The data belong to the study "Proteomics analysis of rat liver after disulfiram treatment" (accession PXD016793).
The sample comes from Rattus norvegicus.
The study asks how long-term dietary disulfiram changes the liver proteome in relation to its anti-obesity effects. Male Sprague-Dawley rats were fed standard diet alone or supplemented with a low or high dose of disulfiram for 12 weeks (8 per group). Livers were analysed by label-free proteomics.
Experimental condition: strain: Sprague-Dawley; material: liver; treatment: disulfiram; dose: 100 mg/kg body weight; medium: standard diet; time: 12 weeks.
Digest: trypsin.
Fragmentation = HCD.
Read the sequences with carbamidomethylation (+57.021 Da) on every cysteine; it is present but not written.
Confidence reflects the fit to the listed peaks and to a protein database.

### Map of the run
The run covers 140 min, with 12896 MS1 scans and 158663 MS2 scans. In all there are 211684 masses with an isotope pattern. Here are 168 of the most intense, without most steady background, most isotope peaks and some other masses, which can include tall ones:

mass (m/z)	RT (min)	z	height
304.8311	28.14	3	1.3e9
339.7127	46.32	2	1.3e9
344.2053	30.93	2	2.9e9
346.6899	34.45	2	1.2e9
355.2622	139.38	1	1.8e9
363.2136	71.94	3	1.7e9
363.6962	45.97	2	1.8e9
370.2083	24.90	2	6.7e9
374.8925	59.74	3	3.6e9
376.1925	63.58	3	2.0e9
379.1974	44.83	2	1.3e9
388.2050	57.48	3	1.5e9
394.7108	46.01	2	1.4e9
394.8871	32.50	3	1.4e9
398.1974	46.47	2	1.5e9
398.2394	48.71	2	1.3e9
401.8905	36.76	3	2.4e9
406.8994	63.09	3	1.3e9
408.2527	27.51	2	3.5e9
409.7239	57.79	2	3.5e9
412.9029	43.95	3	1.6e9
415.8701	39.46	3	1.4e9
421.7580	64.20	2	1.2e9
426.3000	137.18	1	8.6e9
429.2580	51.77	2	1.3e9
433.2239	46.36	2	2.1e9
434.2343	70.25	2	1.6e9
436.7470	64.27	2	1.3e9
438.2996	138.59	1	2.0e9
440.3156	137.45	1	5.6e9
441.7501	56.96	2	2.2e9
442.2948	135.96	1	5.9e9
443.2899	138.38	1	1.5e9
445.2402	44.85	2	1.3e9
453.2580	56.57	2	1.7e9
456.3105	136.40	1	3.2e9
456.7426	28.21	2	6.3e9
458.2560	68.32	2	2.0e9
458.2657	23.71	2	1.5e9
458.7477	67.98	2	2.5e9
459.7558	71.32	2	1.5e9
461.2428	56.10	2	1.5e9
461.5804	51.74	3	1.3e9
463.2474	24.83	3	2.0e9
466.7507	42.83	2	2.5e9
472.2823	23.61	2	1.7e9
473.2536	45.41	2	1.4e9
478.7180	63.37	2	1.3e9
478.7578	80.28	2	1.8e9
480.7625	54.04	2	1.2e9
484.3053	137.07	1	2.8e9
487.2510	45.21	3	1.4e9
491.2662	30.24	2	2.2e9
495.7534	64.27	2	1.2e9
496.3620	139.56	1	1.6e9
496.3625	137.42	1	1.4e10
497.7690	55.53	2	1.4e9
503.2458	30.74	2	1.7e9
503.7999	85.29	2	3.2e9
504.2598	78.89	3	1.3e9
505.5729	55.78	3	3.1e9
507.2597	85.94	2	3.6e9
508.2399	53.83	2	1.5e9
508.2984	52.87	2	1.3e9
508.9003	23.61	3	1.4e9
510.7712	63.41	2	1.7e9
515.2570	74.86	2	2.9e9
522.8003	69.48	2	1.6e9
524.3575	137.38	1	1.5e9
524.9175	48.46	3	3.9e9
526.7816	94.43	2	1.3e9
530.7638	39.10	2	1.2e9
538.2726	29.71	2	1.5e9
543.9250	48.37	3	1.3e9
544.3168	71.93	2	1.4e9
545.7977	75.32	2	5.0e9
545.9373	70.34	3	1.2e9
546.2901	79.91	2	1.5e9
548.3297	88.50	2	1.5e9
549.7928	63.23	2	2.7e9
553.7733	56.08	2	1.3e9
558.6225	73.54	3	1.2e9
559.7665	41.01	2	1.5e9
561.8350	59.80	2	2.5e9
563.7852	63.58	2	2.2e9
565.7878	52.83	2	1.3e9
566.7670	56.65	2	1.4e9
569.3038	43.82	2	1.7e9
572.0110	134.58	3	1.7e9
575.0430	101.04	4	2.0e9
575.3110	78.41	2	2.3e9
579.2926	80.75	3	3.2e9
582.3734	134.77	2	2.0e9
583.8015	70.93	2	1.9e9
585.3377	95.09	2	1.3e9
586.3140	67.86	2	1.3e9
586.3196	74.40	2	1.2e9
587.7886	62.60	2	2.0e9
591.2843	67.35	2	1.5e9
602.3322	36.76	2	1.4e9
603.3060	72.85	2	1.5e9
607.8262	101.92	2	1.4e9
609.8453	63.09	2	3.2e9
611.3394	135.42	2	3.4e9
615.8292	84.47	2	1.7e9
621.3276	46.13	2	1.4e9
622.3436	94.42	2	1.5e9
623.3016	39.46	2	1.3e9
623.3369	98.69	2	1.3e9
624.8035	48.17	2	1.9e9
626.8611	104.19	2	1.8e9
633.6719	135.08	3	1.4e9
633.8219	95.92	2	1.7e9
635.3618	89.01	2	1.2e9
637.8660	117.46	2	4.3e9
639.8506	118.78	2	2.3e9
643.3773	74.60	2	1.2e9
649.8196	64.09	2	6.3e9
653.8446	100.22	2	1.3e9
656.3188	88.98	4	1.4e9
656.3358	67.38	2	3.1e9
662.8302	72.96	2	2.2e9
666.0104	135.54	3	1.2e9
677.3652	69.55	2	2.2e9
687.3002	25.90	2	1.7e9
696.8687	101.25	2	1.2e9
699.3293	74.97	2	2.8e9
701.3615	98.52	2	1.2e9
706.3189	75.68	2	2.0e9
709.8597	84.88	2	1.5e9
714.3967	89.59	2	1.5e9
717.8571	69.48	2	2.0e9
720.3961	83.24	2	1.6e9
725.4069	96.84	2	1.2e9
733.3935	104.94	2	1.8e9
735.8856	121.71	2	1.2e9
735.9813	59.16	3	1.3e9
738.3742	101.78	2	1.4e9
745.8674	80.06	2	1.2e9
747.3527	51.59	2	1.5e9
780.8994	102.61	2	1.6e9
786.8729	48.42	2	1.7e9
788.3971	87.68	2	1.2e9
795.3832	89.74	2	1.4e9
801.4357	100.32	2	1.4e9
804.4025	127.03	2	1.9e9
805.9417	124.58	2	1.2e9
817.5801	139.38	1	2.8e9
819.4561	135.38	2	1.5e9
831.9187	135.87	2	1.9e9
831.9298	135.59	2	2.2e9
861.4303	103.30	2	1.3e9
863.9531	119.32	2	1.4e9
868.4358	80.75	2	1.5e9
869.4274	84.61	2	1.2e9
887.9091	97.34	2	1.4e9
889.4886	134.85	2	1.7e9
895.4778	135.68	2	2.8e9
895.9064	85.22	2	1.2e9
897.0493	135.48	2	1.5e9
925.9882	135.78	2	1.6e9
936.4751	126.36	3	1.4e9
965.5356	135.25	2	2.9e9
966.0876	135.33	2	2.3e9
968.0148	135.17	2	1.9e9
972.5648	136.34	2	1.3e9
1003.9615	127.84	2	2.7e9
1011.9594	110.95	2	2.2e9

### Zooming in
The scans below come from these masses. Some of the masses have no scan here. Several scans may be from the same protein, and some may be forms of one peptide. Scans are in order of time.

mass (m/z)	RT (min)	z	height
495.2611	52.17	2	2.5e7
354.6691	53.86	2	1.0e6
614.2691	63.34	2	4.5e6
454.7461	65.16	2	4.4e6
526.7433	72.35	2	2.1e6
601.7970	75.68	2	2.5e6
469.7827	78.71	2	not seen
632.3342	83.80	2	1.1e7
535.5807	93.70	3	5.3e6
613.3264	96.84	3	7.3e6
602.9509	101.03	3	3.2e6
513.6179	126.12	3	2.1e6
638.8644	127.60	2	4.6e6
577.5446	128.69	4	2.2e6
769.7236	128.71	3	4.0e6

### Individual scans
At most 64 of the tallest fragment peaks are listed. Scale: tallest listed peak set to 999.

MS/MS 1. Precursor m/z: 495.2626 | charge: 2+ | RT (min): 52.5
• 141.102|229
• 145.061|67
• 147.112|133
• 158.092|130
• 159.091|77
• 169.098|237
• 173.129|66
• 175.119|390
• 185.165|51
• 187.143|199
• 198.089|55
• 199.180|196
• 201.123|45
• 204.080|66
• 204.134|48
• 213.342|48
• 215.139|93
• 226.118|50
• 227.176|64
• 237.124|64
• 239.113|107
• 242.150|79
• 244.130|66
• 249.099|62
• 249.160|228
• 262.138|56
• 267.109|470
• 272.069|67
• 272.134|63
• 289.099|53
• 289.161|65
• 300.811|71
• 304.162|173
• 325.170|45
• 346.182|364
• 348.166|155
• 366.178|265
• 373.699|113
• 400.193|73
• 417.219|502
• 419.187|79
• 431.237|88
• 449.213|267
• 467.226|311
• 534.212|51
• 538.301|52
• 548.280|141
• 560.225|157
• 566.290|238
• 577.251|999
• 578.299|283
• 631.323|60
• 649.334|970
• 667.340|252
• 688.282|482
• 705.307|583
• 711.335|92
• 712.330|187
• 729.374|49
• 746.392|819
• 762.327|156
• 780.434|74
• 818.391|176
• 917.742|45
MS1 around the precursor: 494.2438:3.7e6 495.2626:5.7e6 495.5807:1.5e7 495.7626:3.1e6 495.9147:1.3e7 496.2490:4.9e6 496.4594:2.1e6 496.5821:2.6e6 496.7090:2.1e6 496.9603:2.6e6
Rank 1: SGVPAFQQR
Confidence: very high, 99%
Protein: Ubiquitin-like protein ISG15 (Isg15, D4A3X3)
Ion assignments: b2 145.061, y1-NH3 158.092, y1 175.119, b3-H2O 226.118, b3 244.130, y5++ 325.170, y6++ 373.699, y3 431.237, y4 578.299, y5 649.334, y6-NH3 729.374, y6 746.392
Probable co-eluting peptide: HEVTVTLQCAGNR (3+), giving b2 267.109, y2 289.161, y3 346.182, b3 366.178, y4 417.219, b4 467.226, b5 566.290, y5 577.251, b6 667.340, y6 705.307, y7 818.391

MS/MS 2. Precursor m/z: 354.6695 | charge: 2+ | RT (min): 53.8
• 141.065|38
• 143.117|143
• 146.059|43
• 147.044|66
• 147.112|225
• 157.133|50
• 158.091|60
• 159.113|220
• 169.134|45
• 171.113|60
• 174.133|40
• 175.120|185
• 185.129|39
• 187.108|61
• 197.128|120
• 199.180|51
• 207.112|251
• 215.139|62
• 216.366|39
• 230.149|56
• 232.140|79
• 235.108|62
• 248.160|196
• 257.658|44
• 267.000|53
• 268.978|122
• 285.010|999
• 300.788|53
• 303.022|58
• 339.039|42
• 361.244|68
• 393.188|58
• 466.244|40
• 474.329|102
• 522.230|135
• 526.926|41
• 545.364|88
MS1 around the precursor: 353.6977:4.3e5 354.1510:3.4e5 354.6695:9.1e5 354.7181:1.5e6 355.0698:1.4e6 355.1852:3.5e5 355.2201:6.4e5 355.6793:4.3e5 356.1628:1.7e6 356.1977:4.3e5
Rank 1: unidentified

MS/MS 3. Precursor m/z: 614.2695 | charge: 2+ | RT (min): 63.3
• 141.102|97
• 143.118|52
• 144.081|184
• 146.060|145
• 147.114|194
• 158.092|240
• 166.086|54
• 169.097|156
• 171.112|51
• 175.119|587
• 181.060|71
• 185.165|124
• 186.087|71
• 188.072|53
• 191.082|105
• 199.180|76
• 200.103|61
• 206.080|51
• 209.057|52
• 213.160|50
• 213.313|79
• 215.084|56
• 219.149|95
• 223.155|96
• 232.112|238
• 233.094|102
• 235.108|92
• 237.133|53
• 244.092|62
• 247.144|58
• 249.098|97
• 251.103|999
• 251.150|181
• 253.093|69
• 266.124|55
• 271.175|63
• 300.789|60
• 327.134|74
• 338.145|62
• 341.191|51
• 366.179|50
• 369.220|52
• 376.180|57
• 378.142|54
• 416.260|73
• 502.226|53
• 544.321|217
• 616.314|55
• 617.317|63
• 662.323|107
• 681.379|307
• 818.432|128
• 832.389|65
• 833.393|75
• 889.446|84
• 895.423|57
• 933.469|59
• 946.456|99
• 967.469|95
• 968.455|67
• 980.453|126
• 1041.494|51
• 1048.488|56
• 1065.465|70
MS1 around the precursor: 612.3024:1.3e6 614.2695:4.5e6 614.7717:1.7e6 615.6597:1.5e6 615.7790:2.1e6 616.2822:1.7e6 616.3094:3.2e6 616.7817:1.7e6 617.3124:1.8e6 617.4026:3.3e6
Rank 1: CSFDTEEALR
Confidence: moderate, 65%
Protein: Mesoderm induction early response protein 1 (Mier1, A0A8I6A0V9), if the peptide is right
Ion assignments: y1-NH3 158.092, y1 175.119, y2-NH3 271.175, y5 617.317, y7 833.393, y8 980.453

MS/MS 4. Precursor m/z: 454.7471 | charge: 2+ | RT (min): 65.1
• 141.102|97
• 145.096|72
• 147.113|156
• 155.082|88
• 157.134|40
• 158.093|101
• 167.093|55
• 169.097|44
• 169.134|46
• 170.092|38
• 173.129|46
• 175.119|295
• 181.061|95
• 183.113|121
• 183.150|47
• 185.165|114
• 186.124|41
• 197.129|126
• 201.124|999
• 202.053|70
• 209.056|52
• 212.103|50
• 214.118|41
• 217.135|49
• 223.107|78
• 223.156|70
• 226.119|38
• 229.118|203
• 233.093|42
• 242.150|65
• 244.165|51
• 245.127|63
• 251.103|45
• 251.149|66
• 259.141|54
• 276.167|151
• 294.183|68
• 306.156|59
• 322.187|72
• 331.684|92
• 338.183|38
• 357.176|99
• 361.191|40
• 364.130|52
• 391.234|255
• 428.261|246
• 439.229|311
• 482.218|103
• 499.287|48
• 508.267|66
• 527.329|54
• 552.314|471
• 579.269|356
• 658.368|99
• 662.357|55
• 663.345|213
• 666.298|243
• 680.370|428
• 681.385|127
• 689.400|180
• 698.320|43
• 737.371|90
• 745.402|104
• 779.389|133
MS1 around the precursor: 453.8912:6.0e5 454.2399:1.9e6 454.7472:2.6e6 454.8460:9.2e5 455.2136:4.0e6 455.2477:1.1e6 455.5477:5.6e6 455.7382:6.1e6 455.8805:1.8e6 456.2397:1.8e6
Rank 1: DLQIYTR
Confidence: very high, 99%
Protein: Unconventional myosin-Ic (Myo1c, Q63355)
Ion assignments: y1-NH3 158.093, y1 175.119, a2 201.124, b2 229.118, int. LQ 242.150, y2-NH3 259.141, y2 276.167, y5-H2O++ 331.684, b3 357.176, y3 439.229, y4 552.314, y5-H2O 662.357, y5-NH3 663.345, y5 680.370
Probable co-eluting peptide: NM(ox)SVHLSPCFR (3+), giving y2 322.187, y3 482.218, y4 579.269, y5 666.298, y6 779.389

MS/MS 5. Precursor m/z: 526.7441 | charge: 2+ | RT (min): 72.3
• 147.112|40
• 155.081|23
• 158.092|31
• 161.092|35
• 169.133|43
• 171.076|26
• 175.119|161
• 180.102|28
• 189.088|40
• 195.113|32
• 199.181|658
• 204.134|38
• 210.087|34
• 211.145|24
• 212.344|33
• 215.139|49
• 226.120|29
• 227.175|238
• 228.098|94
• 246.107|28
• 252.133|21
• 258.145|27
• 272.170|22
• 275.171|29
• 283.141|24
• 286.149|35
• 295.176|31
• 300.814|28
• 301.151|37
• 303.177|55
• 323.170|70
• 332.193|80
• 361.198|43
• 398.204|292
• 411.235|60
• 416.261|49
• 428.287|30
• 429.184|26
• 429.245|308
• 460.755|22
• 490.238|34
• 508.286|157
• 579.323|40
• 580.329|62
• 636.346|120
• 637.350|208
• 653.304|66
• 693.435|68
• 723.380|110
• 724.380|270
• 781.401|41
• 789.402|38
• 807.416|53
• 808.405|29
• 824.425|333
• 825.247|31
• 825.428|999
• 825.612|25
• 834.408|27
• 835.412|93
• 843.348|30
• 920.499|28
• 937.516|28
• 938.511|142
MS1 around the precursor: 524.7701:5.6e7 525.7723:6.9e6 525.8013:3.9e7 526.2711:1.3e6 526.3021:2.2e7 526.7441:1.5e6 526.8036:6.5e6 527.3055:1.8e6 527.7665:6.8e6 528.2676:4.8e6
Rank 1: GDNIYEWR
Confidence: moderate, 65%
Protein: Ubiquitin-conjugating enzyme E2E 1 (Ube2e1, A0ABK0LLZ6), if the peptide is right
Ion assignments: y1-NH3 158.092, y1 175.119, y2 361.198, y3 490.238, y4 653.304

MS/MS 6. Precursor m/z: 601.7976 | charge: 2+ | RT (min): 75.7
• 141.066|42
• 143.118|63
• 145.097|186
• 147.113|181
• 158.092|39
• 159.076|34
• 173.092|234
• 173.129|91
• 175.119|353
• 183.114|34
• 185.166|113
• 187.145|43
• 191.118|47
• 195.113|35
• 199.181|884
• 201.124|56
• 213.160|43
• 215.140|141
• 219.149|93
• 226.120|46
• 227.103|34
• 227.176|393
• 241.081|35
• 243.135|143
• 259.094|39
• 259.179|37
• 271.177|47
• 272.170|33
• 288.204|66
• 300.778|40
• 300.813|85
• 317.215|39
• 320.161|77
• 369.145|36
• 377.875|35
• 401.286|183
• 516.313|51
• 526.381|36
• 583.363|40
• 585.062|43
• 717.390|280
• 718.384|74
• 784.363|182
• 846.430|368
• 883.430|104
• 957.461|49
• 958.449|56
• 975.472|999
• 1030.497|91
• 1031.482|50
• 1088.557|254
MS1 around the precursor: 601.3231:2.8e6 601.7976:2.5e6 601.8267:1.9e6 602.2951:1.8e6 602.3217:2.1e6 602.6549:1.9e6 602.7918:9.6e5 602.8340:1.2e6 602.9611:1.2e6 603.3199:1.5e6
Rank 1: TAFVNSCYIK
Confidence: low, 60%
Protein: Large ribosomal subunit protein mL44 (Mrpl44, A6JW80), if the peptide is right
Ion assignments: a2 145.097, y1 147.113, b2 173.092, b3 320.161, y6 784.363, y7 883.430, y8 1030.497
Probable co-eluting peptide: ILEENSDLIR (2+), giving y1 175.119, b2 227.176, y2 288.204, y3 401.286, y4 516.313, y6 717.390, y7 846.430, y8 975.472, y9 1088.557

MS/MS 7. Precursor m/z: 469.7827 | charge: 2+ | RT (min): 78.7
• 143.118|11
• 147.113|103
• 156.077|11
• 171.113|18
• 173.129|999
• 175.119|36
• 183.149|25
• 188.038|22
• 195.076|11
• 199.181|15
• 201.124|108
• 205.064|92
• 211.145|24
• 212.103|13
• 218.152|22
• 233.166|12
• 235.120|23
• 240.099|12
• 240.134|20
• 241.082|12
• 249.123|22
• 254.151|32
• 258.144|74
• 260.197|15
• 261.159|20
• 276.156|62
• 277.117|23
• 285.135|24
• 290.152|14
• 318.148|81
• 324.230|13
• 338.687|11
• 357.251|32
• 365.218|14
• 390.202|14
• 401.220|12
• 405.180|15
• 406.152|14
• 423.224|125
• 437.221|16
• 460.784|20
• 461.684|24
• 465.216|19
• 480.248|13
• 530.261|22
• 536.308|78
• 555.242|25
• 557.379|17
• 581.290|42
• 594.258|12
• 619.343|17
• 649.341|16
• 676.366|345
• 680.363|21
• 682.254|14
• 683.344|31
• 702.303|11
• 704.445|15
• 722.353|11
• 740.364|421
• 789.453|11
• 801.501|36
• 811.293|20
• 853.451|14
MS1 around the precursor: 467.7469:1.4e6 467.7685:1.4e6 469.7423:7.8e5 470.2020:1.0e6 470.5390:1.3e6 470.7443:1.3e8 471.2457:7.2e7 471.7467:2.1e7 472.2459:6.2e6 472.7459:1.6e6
Rank 1: HPFLVGLR
Confidence: high, 90%
Protein: Serine/threonine-protein kinase Sgk2 (Sgk2, Q8R4U9)
Ion assignments: y1 175.119, b2 235.120, y5 557.379, y6 704.445, y7 801.501
Probable co-eluting peptide: SLGM(ox)IFEK (2+), giving y1 147.113, b2 201.124, b3 258.144, y2 276.156, b4 405.180, y3 423.224, y4 536.308, y5 683.344, y6 740.364, y7 853.451

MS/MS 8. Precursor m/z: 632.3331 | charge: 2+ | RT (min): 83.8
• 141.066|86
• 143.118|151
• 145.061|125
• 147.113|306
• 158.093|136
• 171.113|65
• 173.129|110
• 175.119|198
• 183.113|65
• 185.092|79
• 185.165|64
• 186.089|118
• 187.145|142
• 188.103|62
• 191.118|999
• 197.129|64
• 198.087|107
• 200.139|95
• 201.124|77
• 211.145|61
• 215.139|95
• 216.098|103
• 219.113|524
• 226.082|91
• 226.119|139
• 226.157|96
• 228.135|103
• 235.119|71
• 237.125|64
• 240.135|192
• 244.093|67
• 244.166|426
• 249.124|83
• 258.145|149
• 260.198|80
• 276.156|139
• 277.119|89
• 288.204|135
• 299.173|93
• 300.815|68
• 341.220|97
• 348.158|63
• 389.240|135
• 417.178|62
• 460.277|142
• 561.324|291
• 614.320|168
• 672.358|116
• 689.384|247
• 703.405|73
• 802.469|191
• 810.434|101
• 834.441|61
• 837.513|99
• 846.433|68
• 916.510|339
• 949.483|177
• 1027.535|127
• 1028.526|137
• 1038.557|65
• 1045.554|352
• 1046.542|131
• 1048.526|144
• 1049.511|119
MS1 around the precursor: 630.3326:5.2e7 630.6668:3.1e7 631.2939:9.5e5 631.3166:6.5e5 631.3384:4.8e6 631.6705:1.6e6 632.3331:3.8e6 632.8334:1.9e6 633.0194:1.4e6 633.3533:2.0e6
Rank 1: AFENLQTAIEK
Confidence: very high, 99%
Protein: Protein associated with LIN7 2, MAGUK p55 family member (Pals2, B5DFE0)
Ion assignments: y1 147.113, a2 191.118, int. NL-CO 200.139, int. EN-CO 216.098, b2 219.113, int. EN-H2O 226.082, int. NL 228.135, int. EN 244.093, int. FE-CO 249.124, y2-H2O 258.145, y2 276.156, int. FE 277.119, b3 348.158, y3 389.240, y4 460.277, y5 561.324, y6-NH3 672.358, y6 689.384, y7 802.469, y8 916.510, y9-H2O 1027.535, y9-NH3 1028.526, y9 1045.554

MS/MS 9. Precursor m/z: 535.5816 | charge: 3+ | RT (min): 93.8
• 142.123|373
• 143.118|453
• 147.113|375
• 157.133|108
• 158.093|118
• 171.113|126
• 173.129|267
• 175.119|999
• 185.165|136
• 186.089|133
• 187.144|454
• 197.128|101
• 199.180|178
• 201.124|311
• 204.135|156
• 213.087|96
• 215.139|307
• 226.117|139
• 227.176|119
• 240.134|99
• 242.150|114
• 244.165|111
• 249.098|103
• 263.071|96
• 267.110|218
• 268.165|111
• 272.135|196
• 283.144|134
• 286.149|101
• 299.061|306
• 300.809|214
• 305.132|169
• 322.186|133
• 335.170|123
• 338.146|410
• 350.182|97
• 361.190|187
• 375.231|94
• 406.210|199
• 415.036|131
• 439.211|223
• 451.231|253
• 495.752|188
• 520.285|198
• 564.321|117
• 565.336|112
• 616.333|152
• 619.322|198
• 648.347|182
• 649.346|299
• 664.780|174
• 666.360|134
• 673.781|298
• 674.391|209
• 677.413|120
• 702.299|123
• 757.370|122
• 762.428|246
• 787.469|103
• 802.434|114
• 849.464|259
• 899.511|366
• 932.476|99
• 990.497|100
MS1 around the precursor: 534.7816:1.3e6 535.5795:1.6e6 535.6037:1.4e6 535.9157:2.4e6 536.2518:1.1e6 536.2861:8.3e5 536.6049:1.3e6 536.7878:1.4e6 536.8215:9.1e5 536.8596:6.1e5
Rank 1: no peptide assigned

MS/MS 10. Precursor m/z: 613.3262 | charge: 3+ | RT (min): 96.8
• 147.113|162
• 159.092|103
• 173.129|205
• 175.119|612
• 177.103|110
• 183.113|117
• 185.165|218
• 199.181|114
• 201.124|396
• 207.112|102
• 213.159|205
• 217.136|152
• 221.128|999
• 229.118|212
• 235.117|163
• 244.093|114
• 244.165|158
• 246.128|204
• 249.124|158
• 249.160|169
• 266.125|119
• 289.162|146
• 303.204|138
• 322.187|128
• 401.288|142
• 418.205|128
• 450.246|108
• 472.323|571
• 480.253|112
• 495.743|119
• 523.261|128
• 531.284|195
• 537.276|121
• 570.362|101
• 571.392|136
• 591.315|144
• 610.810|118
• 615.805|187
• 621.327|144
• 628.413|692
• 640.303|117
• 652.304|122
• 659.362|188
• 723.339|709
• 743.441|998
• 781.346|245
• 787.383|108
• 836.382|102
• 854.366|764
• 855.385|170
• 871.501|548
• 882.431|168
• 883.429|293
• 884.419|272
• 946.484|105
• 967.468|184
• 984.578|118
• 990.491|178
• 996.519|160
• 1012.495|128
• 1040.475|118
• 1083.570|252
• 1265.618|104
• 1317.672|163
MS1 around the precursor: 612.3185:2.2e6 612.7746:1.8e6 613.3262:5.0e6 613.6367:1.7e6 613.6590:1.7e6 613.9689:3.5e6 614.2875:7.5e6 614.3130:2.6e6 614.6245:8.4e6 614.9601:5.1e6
Rank 1: LAHQSGEMLQDGVALIR
Confidence: very high, 99%
Protein: Ubiquitin-like protein ISG15 (Isg15, D4A3X3)
Ion assignments: y1 175.119, int. QD 244.093, int. HQ 266.125, b3 322.187, y3 401.288, b4 450.246, y4 472.323, b5 537.276, y5 571.392, y6 628.413, b7 723.339, y7 743.441, y8 871.501, b9 967.468, y9 984.578

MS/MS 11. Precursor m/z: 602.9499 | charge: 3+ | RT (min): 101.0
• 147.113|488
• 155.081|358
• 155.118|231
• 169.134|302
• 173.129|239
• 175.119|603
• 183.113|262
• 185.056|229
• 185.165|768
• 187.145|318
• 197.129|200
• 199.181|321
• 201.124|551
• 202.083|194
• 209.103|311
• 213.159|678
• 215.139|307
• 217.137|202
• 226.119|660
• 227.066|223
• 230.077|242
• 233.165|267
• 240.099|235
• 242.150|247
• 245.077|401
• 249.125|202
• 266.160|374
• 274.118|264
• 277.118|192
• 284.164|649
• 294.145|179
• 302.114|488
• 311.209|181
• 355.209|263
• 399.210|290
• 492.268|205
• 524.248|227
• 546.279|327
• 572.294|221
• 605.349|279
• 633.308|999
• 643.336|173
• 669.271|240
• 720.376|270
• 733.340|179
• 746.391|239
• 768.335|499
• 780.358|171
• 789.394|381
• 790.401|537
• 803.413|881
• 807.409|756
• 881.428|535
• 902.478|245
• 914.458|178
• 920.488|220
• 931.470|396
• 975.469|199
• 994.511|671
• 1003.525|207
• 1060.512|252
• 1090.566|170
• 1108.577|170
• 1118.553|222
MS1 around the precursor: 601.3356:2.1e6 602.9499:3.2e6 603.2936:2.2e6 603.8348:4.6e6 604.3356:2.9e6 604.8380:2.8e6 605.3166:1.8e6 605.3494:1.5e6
Rank 1: DNQELFEQGLSFSHR
Confidence: very high, 99%
Protein: Large ribosomal subunit protein mL44 (Mrpl44, A6JW80)
Ion assignments: y1 175.119, a2 202.083, b2 230.077, y3 399.210, y4 546.279, y5 633.308, y6 746.391, y13++ 789.394, y7 803.413, y8-NH3 914.458, y8 931.470, y9 1060.512

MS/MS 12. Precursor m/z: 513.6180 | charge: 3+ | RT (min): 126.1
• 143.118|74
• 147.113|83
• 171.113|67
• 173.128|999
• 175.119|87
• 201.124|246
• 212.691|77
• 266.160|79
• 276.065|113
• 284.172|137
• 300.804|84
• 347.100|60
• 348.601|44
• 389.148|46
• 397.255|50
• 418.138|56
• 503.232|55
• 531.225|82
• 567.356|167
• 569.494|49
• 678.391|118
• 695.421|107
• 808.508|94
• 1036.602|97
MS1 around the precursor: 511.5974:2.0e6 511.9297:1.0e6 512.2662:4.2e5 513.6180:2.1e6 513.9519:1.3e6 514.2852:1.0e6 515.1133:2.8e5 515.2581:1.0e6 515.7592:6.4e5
Rank 1: TVAACDLLQGLLHK
Confidence: very high, 99%
Protein: Serine/threonine-protein kinase Sgk2 (Sgk2, Q8R4U9)
Ion assignments: int. VA-CO 143.118, y1 147.113, int. VA 171.113, a2 173.128, b2 201.124, y2-H2O 266.160, int. CD 276.065, y2 284.172, int. ACD 347.100, int. CDL 389.148, y3 397.255, int. AACD 418.138, b5 503.232, y5 567.356, y6-NH3 678.391, y6 695.421, y7 808.508, y9 1036.602

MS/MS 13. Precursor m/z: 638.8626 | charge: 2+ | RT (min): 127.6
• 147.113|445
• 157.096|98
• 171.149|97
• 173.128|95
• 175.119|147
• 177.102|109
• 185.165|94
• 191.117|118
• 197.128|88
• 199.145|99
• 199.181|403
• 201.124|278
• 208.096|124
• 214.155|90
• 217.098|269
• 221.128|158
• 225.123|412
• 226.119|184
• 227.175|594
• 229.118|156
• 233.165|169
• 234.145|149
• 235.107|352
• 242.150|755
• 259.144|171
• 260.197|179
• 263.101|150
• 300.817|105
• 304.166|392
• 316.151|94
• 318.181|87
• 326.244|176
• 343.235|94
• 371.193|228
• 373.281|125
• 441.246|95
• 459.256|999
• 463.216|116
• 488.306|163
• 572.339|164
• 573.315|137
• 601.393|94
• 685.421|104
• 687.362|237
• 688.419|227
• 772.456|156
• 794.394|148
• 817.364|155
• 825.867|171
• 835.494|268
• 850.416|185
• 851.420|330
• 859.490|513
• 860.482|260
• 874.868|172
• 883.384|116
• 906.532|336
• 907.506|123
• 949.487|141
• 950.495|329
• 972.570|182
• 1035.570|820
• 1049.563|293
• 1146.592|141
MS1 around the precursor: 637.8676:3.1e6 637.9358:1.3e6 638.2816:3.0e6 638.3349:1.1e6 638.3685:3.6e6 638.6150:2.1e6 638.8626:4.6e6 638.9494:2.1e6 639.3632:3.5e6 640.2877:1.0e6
Rank 1: LQEAFSLDLLK
Confidence: very high, 99%
Protein: Large ribosomal subunit protein mL44 (Mrpl44, A6JW80)
Ion assignments: y1 147.113, a2 214.155, b2-NH3 225.123, b2 242.150, y2 260.197, int. SLD 316.151, b3 371.193, y3 373.281, int. FSLD 463.216, y4 488.306, y10-H2O++ 573.315, y5 601.393, y6 688.419, y7 835.494, y8 906.532, y9 1035.570, y10-NH3 1146.592
Probable co-eluting peptide: LLVVYPWTQR (2+), giving y1 175.119, b2 227.175, b3 326.244, y5 687.362, y6 850.416, y7 949.487

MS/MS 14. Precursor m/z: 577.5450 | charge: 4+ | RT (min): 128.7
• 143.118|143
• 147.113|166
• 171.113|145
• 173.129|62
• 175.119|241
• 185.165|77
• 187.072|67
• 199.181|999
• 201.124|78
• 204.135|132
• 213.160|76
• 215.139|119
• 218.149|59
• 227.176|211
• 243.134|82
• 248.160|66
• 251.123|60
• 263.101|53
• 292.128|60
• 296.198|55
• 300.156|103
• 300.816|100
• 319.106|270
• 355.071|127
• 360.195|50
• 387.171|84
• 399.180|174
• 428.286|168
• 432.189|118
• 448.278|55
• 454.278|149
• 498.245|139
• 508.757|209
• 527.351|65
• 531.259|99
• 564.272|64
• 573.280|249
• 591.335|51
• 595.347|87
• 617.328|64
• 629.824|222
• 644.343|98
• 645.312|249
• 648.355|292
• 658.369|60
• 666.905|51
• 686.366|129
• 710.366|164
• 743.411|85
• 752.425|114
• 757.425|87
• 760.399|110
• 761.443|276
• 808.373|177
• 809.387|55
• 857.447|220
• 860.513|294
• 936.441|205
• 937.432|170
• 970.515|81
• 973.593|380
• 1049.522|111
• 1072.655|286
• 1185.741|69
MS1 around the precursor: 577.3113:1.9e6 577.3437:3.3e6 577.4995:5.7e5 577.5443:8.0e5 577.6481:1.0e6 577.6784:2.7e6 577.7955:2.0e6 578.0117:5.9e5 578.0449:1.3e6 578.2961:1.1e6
Rank 1: NFHVFYQLLEGGEEEALRR
Confidence: very high, 99%
Protein: Unconventional myosin-Ic (Myo1c, Q63355)
Ion assignments: y1 175.119, int. LEG 300.156, b3 399.180, b4 498.245, y9++ 508.757, y10-H2O++ 564.272, y10++ 573.280, y11++ 629.824, b5 645.312, y12++ 686.366, b6 808.373, b7 936.441, b8 1049.522
Probable co-eluting peptide: LLGNM(ox)IVIVLGHHLGK (3+), giving y1 147.113, y2 204.135, b2 227.176, y4 454.278, y5 591.335, y6 648.355, b7 757.425, y7 761.443, y8 860.513, y9 973.593, y10 1072.655, y11 1185.741

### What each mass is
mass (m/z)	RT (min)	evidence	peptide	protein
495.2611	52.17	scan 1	SGVPAFQQR	Isg15
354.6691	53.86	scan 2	not assigned	-
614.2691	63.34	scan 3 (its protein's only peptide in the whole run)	CSFDTEEALR (uncertain)	Mier1, if the peptide is right (rests on one peptide)
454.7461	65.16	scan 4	DLQIYTR	Myo1c
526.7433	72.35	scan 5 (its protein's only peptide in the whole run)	GDNIYEWR (uncertain)	Ube2e1, if the peptide is right (rests on one peptide)
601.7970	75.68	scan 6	TAFVNSCYIK (uncertain)	Mrpl44, if the peptide is right
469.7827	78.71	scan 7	HPFLVGLR	Sgk2
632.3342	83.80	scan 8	AFENLQTAIEK	Pals2
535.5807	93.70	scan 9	not assigned	-
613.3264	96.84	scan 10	LAHQSGEMLQDGVALIR	Isg15
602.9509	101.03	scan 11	DNQELFEQGLSFSHR	Mrpl44
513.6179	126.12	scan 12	TVAACDLLQGLLHK	Sgk2
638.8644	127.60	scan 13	LQEAFSLDLLK	Mrpl44
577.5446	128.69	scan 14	NFHVFYQLLEGGEEEALRR	Myo1c
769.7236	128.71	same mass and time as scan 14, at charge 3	NFHVFYQLLEGGEEEALRR	Myo1c

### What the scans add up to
- Scans 1 and 10: 2 peptides of Ubiquitin-like protein ISG15 (Isg15, D4A3X3). These scans cover residues 36-61 of its 161 residues.
- Scans 4 and 14: 2 peptides of Unconventional myosin-Ic (Myo1c, Q63355). These scans cover residues 73-79 and 217-235 of its 1044 residues.
- Scans 7 and 12: 2 peptides of Serine/threonine-protein kinase Sgk2 (Sgk2, Q8R4U9). These scans cover residues 93-100 and 258-271 of its 367 residues.
- Scans 11 and 13: 2 peptides of Large ribosomal subunit protein mL44 (Mrpl44, A6JW80). These scans cover residues 79-89 and 121-135 of its 332 residues. Scan 6 may belong here too.